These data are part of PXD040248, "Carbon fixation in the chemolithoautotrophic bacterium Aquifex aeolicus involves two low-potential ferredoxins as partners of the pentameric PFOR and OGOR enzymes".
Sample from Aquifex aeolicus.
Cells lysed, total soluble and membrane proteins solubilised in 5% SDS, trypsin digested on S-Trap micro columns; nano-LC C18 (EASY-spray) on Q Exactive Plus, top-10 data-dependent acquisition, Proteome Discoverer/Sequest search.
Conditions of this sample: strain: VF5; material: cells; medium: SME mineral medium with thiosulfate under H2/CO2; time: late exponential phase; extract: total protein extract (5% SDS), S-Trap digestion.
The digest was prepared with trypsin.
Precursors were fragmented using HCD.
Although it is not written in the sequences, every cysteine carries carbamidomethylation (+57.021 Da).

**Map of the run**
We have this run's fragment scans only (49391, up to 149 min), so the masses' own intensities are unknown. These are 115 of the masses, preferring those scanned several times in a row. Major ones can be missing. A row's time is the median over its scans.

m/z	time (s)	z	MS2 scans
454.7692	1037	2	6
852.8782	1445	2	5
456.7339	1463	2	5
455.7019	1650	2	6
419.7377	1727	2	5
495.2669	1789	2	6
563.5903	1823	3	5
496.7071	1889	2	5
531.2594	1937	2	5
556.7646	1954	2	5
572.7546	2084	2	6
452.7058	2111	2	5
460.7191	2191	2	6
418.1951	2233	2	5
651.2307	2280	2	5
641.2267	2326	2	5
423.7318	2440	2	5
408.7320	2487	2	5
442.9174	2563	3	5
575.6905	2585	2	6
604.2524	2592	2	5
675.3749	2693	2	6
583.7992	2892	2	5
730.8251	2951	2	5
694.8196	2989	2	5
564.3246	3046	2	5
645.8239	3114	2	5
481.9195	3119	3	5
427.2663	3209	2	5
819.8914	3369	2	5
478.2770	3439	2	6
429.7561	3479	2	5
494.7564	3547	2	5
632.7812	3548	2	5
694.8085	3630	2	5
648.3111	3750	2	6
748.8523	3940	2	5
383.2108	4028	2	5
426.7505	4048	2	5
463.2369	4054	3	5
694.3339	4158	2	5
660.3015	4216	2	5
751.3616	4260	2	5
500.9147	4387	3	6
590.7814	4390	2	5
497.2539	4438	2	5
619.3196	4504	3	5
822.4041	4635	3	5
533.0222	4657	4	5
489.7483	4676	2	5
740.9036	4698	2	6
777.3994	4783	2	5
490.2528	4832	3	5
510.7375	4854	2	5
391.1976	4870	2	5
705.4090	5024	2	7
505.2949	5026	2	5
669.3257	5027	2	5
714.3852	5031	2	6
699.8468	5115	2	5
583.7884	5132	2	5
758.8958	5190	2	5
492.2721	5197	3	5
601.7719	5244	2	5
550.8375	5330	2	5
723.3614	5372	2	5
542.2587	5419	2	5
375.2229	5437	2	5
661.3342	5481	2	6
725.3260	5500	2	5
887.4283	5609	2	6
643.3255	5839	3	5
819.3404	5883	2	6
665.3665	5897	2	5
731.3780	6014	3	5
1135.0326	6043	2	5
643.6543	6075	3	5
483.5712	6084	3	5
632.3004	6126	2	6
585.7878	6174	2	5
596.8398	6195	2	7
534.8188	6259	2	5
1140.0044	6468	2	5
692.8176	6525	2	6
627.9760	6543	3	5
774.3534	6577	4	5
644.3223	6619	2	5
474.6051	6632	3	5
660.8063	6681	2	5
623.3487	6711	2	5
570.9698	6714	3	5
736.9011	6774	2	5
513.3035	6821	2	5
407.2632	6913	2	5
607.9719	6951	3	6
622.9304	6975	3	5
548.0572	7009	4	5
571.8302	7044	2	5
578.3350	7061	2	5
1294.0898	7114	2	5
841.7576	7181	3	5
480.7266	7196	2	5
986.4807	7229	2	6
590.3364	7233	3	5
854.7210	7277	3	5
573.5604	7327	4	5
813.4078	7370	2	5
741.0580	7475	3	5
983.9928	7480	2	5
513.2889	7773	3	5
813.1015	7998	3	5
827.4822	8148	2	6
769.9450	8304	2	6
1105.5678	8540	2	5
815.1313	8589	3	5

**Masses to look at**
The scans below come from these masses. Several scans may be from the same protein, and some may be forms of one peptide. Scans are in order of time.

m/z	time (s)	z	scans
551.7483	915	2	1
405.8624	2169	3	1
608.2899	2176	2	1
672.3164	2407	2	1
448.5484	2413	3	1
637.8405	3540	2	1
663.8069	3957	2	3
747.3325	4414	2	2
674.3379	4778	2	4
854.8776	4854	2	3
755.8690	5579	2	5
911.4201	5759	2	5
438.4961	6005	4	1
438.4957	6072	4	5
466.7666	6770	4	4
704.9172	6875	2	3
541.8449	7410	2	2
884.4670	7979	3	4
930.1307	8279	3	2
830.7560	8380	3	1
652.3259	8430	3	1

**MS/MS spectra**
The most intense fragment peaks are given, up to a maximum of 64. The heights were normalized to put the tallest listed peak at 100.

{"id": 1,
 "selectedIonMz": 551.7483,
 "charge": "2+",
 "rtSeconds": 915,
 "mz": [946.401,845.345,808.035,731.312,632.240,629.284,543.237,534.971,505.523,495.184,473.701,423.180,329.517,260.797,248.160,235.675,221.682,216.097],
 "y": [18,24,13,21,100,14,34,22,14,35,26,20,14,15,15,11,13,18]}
Match: GVTNVHCCR
Probability: 0.99
Explained peaks:
internal TN 216.097
y6^2+ 423.180
y7^2+ 473.701
y3 495.184
p-17^2+ 543.237
y4 632.240
y5 731.312
y6 845.345
y7 946.401

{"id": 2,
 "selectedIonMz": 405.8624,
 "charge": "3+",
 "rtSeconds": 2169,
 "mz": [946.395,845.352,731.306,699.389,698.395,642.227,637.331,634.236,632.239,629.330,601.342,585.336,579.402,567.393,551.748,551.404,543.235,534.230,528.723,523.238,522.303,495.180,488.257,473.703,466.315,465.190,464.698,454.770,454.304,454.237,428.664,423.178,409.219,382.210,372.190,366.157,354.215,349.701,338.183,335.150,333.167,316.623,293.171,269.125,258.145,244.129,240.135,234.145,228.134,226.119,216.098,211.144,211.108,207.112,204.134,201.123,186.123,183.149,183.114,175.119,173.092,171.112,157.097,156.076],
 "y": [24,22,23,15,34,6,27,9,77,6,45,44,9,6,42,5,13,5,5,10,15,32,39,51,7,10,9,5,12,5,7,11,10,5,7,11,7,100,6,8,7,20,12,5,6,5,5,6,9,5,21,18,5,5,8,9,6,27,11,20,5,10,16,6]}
Against scan 1, this peptide measures about 113.08 Da heavier. Recurring here: scan 1's y3, y4, y5, y6, y6^2+, y7 and y7^2+.
Match: LGVTNVHCCR
Probability: 0.99
Explained peaks:
b2 171.112
y1 175.119
internal GVT-18 240.135
internal GVT 258.145
y4^2+ 316.623
y2 335.150
y5^2+ 366.157
internal GVTN 372.190
y6^2+ 423.178
y7-18^2+ 464.698
y7-17^2+ 465.190
y7^2+ 473.703
y3 495.180
y8^2+ 523.238
y9-17^2+ 543.235
y9^2+ 551.748
y4 632.239
y5 731.306
y6 845.352
y7 946.395

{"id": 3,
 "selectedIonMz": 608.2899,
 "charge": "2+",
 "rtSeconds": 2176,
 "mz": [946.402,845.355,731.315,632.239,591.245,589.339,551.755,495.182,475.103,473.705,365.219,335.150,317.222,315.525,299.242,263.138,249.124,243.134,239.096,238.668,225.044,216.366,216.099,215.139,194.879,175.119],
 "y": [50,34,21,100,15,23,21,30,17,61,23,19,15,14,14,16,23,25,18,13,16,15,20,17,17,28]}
Same neutral mass as scan 2, in a different charge state and at about the same time. Recurring here: scan 2's y2, y3, y4, y5, y6, y7, y7^2+ and y9^2+.
Match: LGVTNVHCCR
Probability: 0.99
Explained peaks:
y1 175.119
internal TN 216.099
y2 335.150
y7^2+ 473.705
y3 495.182
y9^2+ 551.755
y4 632.239
y5 731.315
y6 845.355
y7 946.402

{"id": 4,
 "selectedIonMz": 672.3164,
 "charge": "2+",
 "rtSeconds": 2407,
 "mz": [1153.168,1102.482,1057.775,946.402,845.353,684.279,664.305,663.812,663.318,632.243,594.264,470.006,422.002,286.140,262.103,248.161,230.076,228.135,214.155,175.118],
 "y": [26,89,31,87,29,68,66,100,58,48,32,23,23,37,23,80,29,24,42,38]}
Compared with scan 2, this peptide measures about 128.05 Da heavier. Recurring here: scan 2's y1, y4, y6 and y7.
Match: QLGVTNVHCCR
Probability: 0.99
Explained peaks:
y1 175.118
a2 214.155
y4 632.243
p-18^2+ 663.318
p-17^2+ 663.812
y6 845.353
y7 946.402
y9 1102.482

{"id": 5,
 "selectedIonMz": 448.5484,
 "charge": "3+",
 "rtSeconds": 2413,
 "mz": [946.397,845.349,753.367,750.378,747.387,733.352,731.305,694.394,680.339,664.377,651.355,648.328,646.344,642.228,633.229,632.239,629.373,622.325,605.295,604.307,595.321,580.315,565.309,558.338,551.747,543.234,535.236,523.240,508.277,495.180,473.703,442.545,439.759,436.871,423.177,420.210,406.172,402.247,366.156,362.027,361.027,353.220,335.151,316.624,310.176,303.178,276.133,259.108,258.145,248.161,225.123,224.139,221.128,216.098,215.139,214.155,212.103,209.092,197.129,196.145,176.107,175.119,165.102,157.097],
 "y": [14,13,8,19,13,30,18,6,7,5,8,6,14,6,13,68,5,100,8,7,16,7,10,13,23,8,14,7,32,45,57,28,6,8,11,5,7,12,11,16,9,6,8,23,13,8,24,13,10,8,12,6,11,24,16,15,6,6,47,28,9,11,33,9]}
Same neutral mass as scan 4, at another charge and at about the same time. Shared peaks include scan 4's y1, y4, y6 and y7.
Match: QLGVTNVHCCR
Probability: 0.99
Explained peaks:
y1 175.119
a2 214.155
b2-18 224.139
b2-17 225.123
internal GVT 258.145
y4^2+ 316.624
y2 335.151
y5^2+ 366.156
y6^2+ 423.177
p-18^3+ 442.545
y7^2+ 473.703
y3 495.180
y8^2+ 523.240
y9-17^2+ 543.234
y9^2+ 551.747
b6-18 595.321
y4 632.239
b7-18 694.394
y5 731.305
y6 845.349
y7 946.397

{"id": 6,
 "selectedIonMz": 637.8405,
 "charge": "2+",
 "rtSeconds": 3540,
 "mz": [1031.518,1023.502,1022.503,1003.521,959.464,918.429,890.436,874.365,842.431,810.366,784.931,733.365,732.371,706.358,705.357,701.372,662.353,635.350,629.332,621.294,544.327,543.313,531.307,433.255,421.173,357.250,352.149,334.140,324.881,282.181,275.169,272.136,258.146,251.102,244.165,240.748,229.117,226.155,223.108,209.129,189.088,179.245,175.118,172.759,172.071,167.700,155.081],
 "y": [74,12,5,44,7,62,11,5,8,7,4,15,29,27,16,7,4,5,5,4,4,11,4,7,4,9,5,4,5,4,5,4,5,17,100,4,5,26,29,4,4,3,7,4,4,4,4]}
Match: LYRPSN[Deamidated]GELPK
Probability: 0.65
Competing matches: none of these (0.35)
Explained peaks:
y2-18 226.155
y2 244.165
y3 357.250
b3 433.255
y5 543.313
p-17^2+ 629.332
b6 732.371
y8 842.431
a8 890.436
b8 918.429
a9 1003.521
b9 1031.518

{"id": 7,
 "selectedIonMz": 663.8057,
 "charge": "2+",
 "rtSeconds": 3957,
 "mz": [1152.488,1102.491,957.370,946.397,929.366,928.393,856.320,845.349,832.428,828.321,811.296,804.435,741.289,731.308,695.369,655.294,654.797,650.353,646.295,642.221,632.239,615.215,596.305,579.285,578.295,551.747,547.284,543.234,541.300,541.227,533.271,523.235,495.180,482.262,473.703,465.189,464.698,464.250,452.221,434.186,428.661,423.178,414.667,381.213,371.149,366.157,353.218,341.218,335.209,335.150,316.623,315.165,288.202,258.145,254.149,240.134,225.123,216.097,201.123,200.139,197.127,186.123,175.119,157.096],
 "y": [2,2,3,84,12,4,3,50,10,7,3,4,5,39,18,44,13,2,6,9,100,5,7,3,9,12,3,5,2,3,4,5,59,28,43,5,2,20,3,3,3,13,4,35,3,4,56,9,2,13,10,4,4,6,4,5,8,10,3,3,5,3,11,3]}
Relative to scan 4, this peptide measures about 17.02 Da lighter. Shared peaks include scan 4's y1, y4, y6, y7 and y9.
Match: [Gln->pyro-Glu]-QLGVTNVHCCR
Probability: 0.99
Explained peaks:
internal GV 157.096
y1 175.119
a2 197.127
internal VT 201.123
internal TN 216.097
b2 225.123
internal GVT-18 240.134
a3 254.149
internal GVT 258.145
internal VTN 315.165
y2 335.150
a4 353.218
y5^2+ 366.157
b4 381.213
y6-17^2+ 414.667
y6^2+ 423.178
b5-18 464.250
y7-18^2+ 464.698
y7-17^2+ 465.189
y7^2+ 473.703
b5 482.262
y3 495.180
y8^2+ 523.235
y9-17^2+ 543.234
y9^2+ 551.747
b6-18 578.295
b6 596.305
y4-17 615.215
y4 632.239
p-18^2+ 654.797
p-17^2+ 655.294
b7 695.369
y5 731.308
a8 804.435
y6-17 828.321
b8 832.428
y6 845.349
y7-18 928.393
y7-17 929.366
y7 946.397
y9 1102.491
b10 1152.488

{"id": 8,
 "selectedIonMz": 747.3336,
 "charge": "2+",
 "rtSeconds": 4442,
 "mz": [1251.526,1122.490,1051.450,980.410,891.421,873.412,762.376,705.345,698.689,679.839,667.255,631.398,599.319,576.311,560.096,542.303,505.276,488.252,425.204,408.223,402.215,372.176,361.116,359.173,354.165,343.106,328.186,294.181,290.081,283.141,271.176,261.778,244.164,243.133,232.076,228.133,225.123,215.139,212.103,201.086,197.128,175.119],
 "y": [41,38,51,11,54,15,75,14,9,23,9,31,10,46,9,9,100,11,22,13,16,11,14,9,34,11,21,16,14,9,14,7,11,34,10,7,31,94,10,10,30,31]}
Match: EIEACEGEAPNFK
Probability: 0.99
Explained peaks:
internal EA 201.086
internal PN 212.103
a2 215.139
b2-18 225.123
internal AC 232.076
b2 243.133
internal APN 283.141
internal CE 290.081
y2 294.181
internal EAC-18 343.106
b3-18 354.165
internal PNF 359.173
internal EAC 361.116
b3 372.176
y3 408.223
b4-18 425.204
y4-17 488.252
y4 505.276
y5 576.311
y7 762.376
y8-18 873.412
y8 891.421
y9 1051.450
y10 1122.490
y11 1251.526

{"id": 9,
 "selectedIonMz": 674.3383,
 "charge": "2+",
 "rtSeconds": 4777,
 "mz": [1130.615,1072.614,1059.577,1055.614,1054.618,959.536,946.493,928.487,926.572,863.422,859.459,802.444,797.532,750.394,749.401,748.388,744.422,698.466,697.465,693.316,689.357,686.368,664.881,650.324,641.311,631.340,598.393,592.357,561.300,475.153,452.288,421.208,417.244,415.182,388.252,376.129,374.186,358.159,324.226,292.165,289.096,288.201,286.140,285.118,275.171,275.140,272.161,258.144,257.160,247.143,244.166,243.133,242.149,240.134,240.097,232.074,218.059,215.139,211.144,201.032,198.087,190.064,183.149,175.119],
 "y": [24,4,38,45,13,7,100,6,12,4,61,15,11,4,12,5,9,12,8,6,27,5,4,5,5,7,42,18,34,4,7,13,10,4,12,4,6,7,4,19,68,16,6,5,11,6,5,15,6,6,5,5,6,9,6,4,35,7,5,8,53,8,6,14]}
Match: GCALSGLQGSEIR
Probability: 0.99
Explained peaks:
y1 175.119
a2 190.064
internal EI-28 215.139
b2 218.059
internal CA 232.074
internal LSG-18 240.134
internal LQ 242.149
internal EI 243.133
internal LSG 258.144
internal ALS 272.161
y2 288.201
b3 289.096
y3 417.244
y5 561.300
b7-18 641.311
y6 689.357
y7 802.444
y8 859.459
y9-18 928.487
y9 946.493
y10 1059.577
y11 1130.615

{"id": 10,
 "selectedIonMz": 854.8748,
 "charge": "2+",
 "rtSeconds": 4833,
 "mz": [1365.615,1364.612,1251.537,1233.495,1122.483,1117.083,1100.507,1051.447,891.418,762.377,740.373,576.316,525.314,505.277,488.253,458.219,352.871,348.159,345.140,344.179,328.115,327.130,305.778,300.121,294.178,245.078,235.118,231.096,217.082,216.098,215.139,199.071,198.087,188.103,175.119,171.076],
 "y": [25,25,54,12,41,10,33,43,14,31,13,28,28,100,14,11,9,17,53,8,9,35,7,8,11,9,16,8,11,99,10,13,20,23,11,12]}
Compared with scan 8, the neutral mass is about 215.08 Da heavier. Recurring here: scan 8's y2, y4, y5, y7, y8, y9, y10 and y11. Moved by the same mass: scan 8's b2 to 458.219 (b4 here).
Match: NTEIEACEGEAPNFK
Probability: 0.99
Explained peaks:
a2 188.103
b2-18 198.087
b2-17 199.071
b2 216.098
internal TE 231.096
y2 294.178
b3-18 327.130
b3-17 328.115
internal TEI 344.179
b3 345.140
b4 458.219
y4-17 488.253
y4 505.277
y5 576.316
y7 762.377
y8 891.418
y9 1051.447
y10 1122.483
y11 1251.537
y12 1364.612
y12 13C 1365.615

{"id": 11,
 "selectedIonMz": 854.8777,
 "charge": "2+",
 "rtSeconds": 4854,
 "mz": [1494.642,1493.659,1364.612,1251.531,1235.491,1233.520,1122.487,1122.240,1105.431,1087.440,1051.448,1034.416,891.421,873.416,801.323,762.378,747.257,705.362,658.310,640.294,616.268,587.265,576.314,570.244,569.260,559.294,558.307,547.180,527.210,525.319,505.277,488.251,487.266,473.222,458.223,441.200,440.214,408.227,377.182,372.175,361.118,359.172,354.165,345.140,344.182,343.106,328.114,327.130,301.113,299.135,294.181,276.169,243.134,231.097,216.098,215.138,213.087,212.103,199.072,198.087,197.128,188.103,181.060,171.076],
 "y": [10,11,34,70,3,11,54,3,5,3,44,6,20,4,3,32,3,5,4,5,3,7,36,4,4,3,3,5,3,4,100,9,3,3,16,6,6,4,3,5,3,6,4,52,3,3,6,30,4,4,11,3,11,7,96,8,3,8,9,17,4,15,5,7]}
The same precursor as scan 10 and at about the same time. The peaks in common include scan 10's y4, y5, y7, y8, y9, y10, y11 and y12.
Match: NTEIEACEGEAPNFK
Probability: 0.99
Explained peaks:
a2 188.103
b2-18 198.087
b2-17 199.072
internal PN 212.103
internal TE-18 213.087
internal EI-28 215.138
b2 216.098
internal TE 231.097
internal EI 243.134
y2-18 276.169
y2 294.181
b3-18 327.130
b3-17 328.114
internal EAC-18 343.106
internal TEI 344.182
b3 345.140
internal EIE-18 354.165
internal PNF 359.172
internal EAC 361.118
internal EIE 372.175
y3 408.227
b4-18 440.214
b4-17 441.200
b4 458.223
internal TEIE 473.222
y4-18 487.266
y4-17 488.251
y4 505.277
b5-18 569.260
b5-17 570.244
y5 576.314
b5 587.265
b6-18 640.294
b6 658.310
y6 705.362
y7 762.378
y8-18 873.416
y8 891.421
y9-17 1034.416
y9 1051.448
y10 1122.487
y11-18 1233.520
y11 1251.531
y12 1364.612
y13 1493.659

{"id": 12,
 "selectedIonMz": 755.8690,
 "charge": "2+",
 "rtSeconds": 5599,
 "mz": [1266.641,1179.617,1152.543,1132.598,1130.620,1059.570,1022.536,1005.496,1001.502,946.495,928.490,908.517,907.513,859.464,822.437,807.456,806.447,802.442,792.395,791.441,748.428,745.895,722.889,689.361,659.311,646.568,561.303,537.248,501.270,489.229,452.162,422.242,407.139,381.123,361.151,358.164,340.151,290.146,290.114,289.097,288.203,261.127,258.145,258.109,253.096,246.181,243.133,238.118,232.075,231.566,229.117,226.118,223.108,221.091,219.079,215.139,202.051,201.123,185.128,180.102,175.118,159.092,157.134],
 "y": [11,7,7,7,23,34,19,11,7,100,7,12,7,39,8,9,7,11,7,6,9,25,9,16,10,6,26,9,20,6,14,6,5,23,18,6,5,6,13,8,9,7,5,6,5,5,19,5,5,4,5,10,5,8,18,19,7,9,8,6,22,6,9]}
Compared with scan 9, this peptide measures about 163.06 Da heavier. Shared peaks include scan 9's y2, y5, y6, y7, y8, y9, y10 and y11. Moved by the same mass: scan 9's b2 to 381.123 (b3 here), b3 to 452.162 (b4 here).
Match: YGCALSGLQGSEIR
Probability: 0.99
Explained peaks:
internal AL-28 157.134
y1 175.118
internal AL 185.128
internal LS 201.123
internal EI-28 215.139
b2 221.091
internal CA 232.075
internal EI 243.133
internal LSG 258.145
y2 288.203
internal GCA 289.097
b3 381.123
b4 452.162
y5 561.303
y6 689.361
y7 802.442
y8 859.464
y9-18 928.490
y9 946.495
y10 1059.570
y11 1130.620

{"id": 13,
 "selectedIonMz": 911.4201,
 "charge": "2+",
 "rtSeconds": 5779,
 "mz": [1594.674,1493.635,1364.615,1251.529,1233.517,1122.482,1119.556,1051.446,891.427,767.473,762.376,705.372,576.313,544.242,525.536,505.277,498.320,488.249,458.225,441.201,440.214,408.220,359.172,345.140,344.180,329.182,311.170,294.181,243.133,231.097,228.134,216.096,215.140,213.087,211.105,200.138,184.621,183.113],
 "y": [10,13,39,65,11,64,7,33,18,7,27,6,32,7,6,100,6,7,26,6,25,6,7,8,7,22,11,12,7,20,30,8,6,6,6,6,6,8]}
Compared with scan 11, this peptide measures about 113.08 Da heavier. The peaks in common include that scan's y4, y5, y7, y8, y9, y10, y11 and y12. Shifted by that mass: that scan's b2 to 329.182 (b3 here), b3 to 458.225 (b4 here).
Match: LNTEIEACEGEAPNFK
Probability: 0.99
Explained peaks:
a2 200.138
b2-17 211.105
internal TE-18 213.087
internal EI-28 215.140
internal NT 216.096
b2 228.134
internal TE 231.097
internal EI 243.133
y2 294.181
b3-18 311.170
b3 329.182
internal TEI 344.180
internal NTE 345.140
internal PNF 359.172
y3 408.220
b4-18 440.214
b4-17 441.201
b4 458.225
y4-17 488.249
y4 505.277
y5 576.313
y7 762.376
y8 891.427
y9 1051.446
y10 1122.482
y11-18 1233.517
y11 1251.529
y12 1364.615

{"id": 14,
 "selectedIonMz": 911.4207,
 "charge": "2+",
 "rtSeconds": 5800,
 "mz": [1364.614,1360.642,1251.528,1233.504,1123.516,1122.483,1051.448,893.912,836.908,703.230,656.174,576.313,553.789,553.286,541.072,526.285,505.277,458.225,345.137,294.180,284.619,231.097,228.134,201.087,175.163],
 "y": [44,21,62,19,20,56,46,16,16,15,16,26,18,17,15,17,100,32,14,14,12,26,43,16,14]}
Same precursor as scan 13 and at about the same time. The peaks in common include scan 13's b4, y2, y4, y5, y9, y10, y11 and y12.
Match: LNTEIEACEGEAPNFK
Probability: 0.99
Explained peaks:
internal EA 201.087
b2 228.134
internal TE 231.097
y2 294.180
internal NTE 345.137
b4 458.225
y4 505.277
y5 576.313
y9 1051.448
y10 1122.483
y11 1251.528
y12 1364.614

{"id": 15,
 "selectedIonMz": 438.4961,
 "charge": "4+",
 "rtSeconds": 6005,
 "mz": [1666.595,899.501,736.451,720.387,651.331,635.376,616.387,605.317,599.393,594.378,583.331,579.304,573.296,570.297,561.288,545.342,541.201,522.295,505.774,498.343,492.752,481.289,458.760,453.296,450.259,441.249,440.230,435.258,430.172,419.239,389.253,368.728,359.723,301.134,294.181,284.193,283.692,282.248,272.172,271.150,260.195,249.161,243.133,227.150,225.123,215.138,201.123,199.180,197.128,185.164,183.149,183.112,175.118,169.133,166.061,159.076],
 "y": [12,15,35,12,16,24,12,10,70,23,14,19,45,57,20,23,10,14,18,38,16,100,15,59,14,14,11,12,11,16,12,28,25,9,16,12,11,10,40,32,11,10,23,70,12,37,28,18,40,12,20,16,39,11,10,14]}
Match: GGRPILEEYHTLIPR
Probability: 0.99
Explained peaks:
y1 175.118
internal TL-18 197.128
internal TL 215.138
internal LE-18 225.123
internal LE 243.133
b3 271.150
y2 272.172
y6-18^2+ 359.723
y6^2+ 368.728
internal EYH 430.172
y7-18^2+ 441.249
y7^2+ 450.259
a5 453.296
b5 481.289
y4 498.343
y8-18^2+ 505.774
y9-18^2+ 570.297
y9^2+ 579.304
b6 594.378
y5 599.393
y6 736.451
y7 899.501

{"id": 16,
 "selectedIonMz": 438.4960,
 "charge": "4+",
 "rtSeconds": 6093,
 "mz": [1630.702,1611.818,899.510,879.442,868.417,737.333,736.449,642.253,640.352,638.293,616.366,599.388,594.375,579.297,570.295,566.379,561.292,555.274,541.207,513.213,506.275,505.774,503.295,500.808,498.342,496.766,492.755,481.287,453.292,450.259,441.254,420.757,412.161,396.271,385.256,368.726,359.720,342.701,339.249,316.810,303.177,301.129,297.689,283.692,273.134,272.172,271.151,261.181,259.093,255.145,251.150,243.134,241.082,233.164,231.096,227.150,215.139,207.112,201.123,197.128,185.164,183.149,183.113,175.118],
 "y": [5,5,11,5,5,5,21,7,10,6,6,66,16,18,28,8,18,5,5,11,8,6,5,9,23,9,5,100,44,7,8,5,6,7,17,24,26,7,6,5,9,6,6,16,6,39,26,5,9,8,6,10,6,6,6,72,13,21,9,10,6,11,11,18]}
The same precursor as scan 15. Shared peaks include that scan's y2, y4, y5, y6, y6^2+, y7, y7^2+ and y9^2+.
Match: GGRPILEEYHTLIPR
Probability: 0.99
Explained peaks:
y1 175.118
internal TL-18 197.128
internal TL 215.139
internal EE-28 231.096
internal EE-18 241.082
internal LE 243.134
y2-17 255.145
internal EE 259.093
b3 271.151
y2 272.172
internal YH-28 273.134
b6^2+ 297.689
internal YH 301.129
y6-18^2+ 359.720
y6^2+ 368.726
y3 385.256
y7-18^2+ 441.254
y7^2+ 450.259
a5 453.292
b5 481.287
y4 498.342
y8-18^2+ 505.774
a6 566.379
y9-18^2+ 570.295
y9^2+ 579.297
b6 594.375
y5 599.388
y6 736.449
y7 899.510

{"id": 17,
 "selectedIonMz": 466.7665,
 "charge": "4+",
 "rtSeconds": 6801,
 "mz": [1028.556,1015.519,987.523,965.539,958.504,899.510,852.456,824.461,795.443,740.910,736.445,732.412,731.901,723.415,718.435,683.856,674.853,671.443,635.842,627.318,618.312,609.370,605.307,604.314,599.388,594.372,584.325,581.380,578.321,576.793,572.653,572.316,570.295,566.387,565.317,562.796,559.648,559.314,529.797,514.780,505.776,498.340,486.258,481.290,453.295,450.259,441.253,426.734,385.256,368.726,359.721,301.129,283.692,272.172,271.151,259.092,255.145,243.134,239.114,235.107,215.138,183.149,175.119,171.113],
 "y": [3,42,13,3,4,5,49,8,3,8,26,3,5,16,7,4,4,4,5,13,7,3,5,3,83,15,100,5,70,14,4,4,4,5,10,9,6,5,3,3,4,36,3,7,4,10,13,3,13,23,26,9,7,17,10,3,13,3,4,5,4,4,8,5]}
Compared with scan 15, the neutral mass is about 113.08 Da heavier. The peaks in common include scan 15's y1, y2, y4, y5, y6, y6^2+, y7 and y7^2+. Moved by the same mass, divided by the ion's charge: that scan's b5 to 594.372 (b6 here), y9^2+ to 635.842 (y10^2+ here).
Match: LGGRPILEEYHTLIPR
Probability: 0.98
Explained peaks:
b2 171.113
y1 175.119
internal TL 215.138
internal HT 239.114
internal LE 243.134
y2-17 255.145
internal EE 259.092
internal GGR 271.151
y2 272.172
internal YH 301.129
y6-18^2+ 359.721
y6^2+ 368.726
y3 385.256
y7-18^2+ 441.253
y7^2+ 450.259
a5 453.295
b5 481.290
y4 498.340
y8-18^2+ 505.776
y8^2+ 514.780
y14^3+ 565.317
y9-18^2+ 570.295
y5-18 581.380
y15^3+ 584.325
b6 594.372
y5 599.388
y10^2+ 635.842
b12-18^2+ 674.853
b12^2+ 683.856
y6-18 718.435
y6 736.445
y12^2+ 740.910
y7 899.510
b9 965.539
y8 1028.556

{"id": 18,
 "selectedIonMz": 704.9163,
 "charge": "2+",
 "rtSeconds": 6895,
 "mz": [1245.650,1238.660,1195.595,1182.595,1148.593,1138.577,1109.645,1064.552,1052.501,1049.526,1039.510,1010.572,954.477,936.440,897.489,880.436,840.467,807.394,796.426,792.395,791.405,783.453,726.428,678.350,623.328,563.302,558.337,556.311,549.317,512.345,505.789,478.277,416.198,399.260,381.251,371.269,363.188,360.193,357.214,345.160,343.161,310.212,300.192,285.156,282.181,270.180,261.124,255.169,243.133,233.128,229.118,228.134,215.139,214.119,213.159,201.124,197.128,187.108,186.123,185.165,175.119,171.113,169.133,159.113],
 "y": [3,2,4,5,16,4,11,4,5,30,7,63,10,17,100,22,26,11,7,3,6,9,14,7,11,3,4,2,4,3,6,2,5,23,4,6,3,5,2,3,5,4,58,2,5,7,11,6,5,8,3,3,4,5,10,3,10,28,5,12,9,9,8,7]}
Match: SVLVIGGGPAGLAAAR
Probability: 0.99
Explained peaks:
a2 159.113
internal IG 171.113
y1 175.119
internal VL-28 185.165
b2 187.108
internal VL 213.159
internal AAA 214.119
internal IGG 228.134
internal VIG 270.180
b3-18 282.181
internal IGGG 285.156
b3 300.192
b4-18 381.251
b4 399.260
y12^2+ 505.789
b5 512.345
y6 558.337
y8 726.428
y9 783.453
y10 840.467
y11 897.489
y12 1010.572
y13 1109.645
Probably mixed in: YPVLEEEAGFVR (2+, m/z 704.86): b2 261.124, b3 360.193, y4 478.277, y5 549.317, y7 807.394, y8 936.440, y9 1049.526, y10 1148.593, y11 1245.650

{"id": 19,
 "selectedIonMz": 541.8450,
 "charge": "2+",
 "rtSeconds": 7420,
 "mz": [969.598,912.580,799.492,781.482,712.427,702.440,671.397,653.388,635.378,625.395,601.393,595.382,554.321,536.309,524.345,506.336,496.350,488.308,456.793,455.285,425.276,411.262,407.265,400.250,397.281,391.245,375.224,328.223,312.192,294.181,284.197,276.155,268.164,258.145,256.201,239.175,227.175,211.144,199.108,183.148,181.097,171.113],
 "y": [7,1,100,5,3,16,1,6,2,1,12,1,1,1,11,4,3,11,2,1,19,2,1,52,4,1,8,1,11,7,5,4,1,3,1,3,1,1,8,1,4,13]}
Match: LGIPTILVEK
Probability: 0.99
Explained peaks:
b2 171.113
internal PT-18 181.097
internal IP-28 183.148
internal PT 199.108
internal IP 211.144
internal IL 227.175
a3 256.201
y2-18 258.145
internal GIP 268.164
y2 276.155
b3 284.197
internal IPT-18 294.181
internal IPT 312.192
internal TIL 328.223
y3 375.224
y7-18^2+ 391.245
y7^2+ 400.250
internal IPTI 425.276
internal ILVE 455.285
y8^2+ 456.793
y4 488.308
internal PTILV 524.345
b6 595.382
y5 601.393
internal PTILVE 653.388
y6 702.440
y7-18 781.482
y7 799.492
y8 912.580
y9 969.598

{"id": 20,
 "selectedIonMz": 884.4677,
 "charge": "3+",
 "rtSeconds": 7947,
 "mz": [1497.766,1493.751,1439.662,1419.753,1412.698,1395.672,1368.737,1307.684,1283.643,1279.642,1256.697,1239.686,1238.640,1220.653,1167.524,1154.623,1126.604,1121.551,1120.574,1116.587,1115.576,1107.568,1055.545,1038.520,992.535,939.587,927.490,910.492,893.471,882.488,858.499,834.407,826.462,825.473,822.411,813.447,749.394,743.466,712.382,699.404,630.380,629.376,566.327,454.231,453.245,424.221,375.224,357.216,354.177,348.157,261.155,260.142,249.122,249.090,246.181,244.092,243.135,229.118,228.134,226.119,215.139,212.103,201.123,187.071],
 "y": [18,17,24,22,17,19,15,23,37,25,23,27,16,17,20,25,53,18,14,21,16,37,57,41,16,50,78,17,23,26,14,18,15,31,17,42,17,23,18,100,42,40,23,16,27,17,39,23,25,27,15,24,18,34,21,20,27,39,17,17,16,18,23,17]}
Match: MKPQQVLGPFIEEVQNNPNIEVK
Probability: 0.99
Explained peaks:
internal EV-28 201.123
internal NP 212.103
internal PQ 226.119
internal QV 228.134
internal EV 229.118
b4^2+ 243.135
y2 246.181
b2 260.142
internal PQQ 354.177
y3-18 357.216
y3 375.224
internal PQQV 453.245
internal PNIE 454.231
internal PQQVL 566.327
y6 699.404
b6 712.382
b13^2+ 749.394
y7 813.447
b7 825.473
b8 882.488
y8 927.490
y9-17 1038.520
y9 1055.545
b10 1126.604
y10 1154.623
b11 1239.686
y11 1283.643
b12 1368.737
y12-17 1395.672
y12 1412.698
b13 1497.766

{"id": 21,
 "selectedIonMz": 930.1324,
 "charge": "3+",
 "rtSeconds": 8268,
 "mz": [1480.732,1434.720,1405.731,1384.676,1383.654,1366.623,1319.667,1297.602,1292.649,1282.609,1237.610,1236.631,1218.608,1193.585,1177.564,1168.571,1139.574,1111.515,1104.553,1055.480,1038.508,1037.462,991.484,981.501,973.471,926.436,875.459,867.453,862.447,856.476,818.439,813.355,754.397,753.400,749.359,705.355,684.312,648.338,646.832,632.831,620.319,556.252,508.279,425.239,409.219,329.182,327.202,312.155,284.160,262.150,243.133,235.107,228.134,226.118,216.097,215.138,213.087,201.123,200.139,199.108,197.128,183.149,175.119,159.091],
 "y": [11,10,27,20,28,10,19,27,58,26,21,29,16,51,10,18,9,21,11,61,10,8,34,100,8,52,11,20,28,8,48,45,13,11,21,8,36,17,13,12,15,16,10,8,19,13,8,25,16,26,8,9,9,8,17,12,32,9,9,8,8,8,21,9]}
Match: KGELGYGIYPDVITNLELEQM[Oxidation]FSR
Probability: 0.99
Explained peaks:
y1 175.119
internal IT-18 197.128
internal NL-28 200.139
internal PD 213.087
internal IT 215.138
internal TN 216.097
internal NL 228.134
internal FS 235.107
internal EL 243.133
y2 262.150
internal PDV 312.155
internal ITN 329.182
y3 409.219
internal PDVI 425.239
y4 556.252
b12^2+ 646.832
b6 648.338
y5 684.312
b7 705.355
y6-64 749.359
y6 813.355
b8 818.439
b16^2+ 867.453
y7 926.436
b9 981.501
y8-64 991.484
y8-18 1037.462
y8 1055.480
y9 1168.571
b11 1193.585
y10-64 1218.608
y21^2+ 1237.610
y10 1282.609
b12 1292.649
y11-17 1366.623
y11 1383.654
b13 1405.731

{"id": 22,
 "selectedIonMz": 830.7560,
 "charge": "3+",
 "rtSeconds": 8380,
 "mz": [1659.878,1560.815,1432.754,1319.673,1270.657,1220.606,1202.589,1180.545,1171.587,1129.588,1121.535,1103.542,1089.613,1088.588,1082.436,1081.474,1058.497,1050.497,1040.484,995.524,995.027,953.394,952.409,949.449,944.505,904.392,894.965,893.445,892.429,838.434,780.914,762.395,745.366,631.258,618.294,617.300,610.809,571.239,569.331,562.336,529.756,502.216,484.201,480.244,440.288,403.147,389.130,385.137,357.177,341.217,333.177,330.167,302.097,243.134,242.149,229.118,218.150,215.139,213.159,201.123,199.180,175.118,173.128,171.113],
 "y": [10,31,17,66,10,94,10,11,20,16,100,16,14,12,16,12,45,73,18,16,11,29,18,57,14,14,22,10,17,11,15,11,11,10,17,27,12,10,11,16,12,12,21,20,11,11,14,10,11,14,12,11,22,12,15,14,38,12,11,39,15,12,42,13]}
Match: LSN[Deamidated]GETVEVGAIVVATGFQHFDAK
Probability: 0.95
Explained peaks:
internal VA 171.113
a2 173.128
b2 201.123
internal IV 213.159
y2 218.150
internal VE 229.118
internal GAI 242.149
internal N[Deamidated]GE 302.097
internal ETV 330.167
y3 333.177
internal VGAI 341.217
internal EVGA 357.177
internal SN[Deamidated]GE 389.130
internal N[Deamidated]GET 403.147
y4 480.244
b5-18 484.201
b5 502.216
y11^2+ 610.809
y5 617.300
y6 745.366
y15^2+ 780.914
y7 892.429
y17^2+ 894.965
y18^2+ 944.505
y8 949.449
y19^2+ 995.027
y19^2+ 13C 995.524
b11-18 1040.484
y9 1050.497
b11 1058.497
y10 1121.535
b12 1171.587
y11-18 1202.589
y11 1220.606
b13 1270.657
y12 1319.673
y13 1432.754
y15 1560.815
y16 1659.878

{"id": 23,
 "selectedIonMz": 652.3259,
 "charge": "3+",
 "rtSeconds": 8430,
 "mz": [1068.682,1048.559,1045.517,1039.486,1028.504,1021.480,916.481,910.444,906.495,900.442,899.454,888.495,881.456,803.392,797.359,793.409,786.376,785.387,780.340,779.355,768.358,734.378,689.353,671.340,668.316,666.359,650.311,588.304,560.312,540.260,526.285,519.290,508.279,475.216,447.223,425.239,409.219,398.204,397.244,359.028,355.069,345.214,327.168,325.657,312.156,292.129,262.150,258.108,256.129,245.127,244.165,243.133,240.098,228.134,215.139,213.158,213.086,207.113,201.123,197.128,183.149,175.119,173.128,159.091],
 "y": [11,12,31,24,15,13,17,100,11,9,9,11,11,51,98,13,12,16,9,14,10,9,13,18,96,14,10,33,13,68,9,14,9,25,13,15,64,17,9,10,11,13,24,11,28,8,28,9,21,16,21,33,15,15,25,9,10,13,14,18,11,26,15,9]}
Relative to scan 21, this peptide measures about 833.42 Da lighter. The peaks in common include that scan's y1, y2 and y3.
Match: YPDVITNLELEQMFSR
Probability: 0.98
Explained peaks:
y1 175.119
internal IT-18 197.128
internal PD 213.086
internal VI 213.158
internal IT 215.139
internal NL 228.134
internal EQ-18 240.098
internal LE 243.133
y2-17 245.127
internal EQ 258.108
y2 262.150
internal PDV 312.156
y5-18^2+ 325.657
y3 409.219
internal PDVI 425.239
a4 447.223
b4 475.216
internal PDVIT 526.285
y4 540.260
b5 588.304
y5-18 650.311
y5 668.316
b6-18 671.340
b6 689.353
y6-18 779.355
y6-17 780.340
b7-18 785.387
y6 797.359
b7 803.392
b8-17 899.454
y7 910.444
b8 916.481
y8-18 1021.480
y8 1039.486
b9 1045.517

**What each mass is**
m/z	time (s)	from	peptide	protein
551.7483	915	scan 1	GVTNVHCCR	hdrA
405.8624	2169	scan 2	LGVTNVHCCR	hdrA
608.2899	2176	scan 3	LGVTNVHCCR	hdrA
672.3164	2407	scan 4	QLGVTNVHCCR	hdrA
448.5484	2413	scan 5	QLGVTNVHCCR	hdrA
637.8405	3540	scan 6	LYRPSN[Deamidated]GELPK (uncertain)	hdrA, if the peptide is right
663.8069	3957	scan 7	[Gln->pyro-Glu]-QLGVTNVHCCR	hdrA
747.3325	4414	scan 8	EIEACEGEAPNFK	hdrA
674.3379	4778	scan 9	GCALSGLQGSEIR	hdrA
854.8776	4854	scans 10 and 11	NTEIEACEGEAPNFK	hdrA
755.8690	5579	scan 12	YGCALSGLQGSEIR	hdrA
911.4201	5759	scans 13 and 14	LNTEIEACEGEAPNFK	hdrA
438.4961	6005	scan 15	GGRPILEEYHTLIPR	hdrA
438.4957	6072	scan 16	GGRPILEEYHTLIPR	hdrA
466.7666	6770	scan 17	LGGRPILEEYHTLIPR	hdrA
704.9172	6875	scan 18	SVLVIGGGPAGLAAAR	hdrA
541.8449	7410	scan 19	LGIPTILVEK	hdrA
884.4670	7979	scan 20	MKPQQVLGPFIEEVQNNPNIEVK	hdrA
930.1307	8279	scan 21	KGELGYGIYPDVITNLELEQM[Oxidation]FSR	hdrA
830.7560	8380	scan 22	LSN[Deamidated]GETVEVGAIVVATGFQHFDAK	hdrA
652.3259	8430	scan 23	YPDVITNLELEQMFSR	hdrA

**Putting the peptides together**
- Scans 1, 2, 3, 4, 5, 7, 8, 9, 10, 11, 12, 13, 14, 15, 16, 17, 18, 19, 20, 21, 22 and 23: 16 peptides of Heterodisulfide reductase subunit A (hdrA, O66715). These scans cover residues 4-19, 24-33, 37-52, 54-92, 95-118, 120-143 and 171-195 of its 352 residues. Scan 6 may belong here too.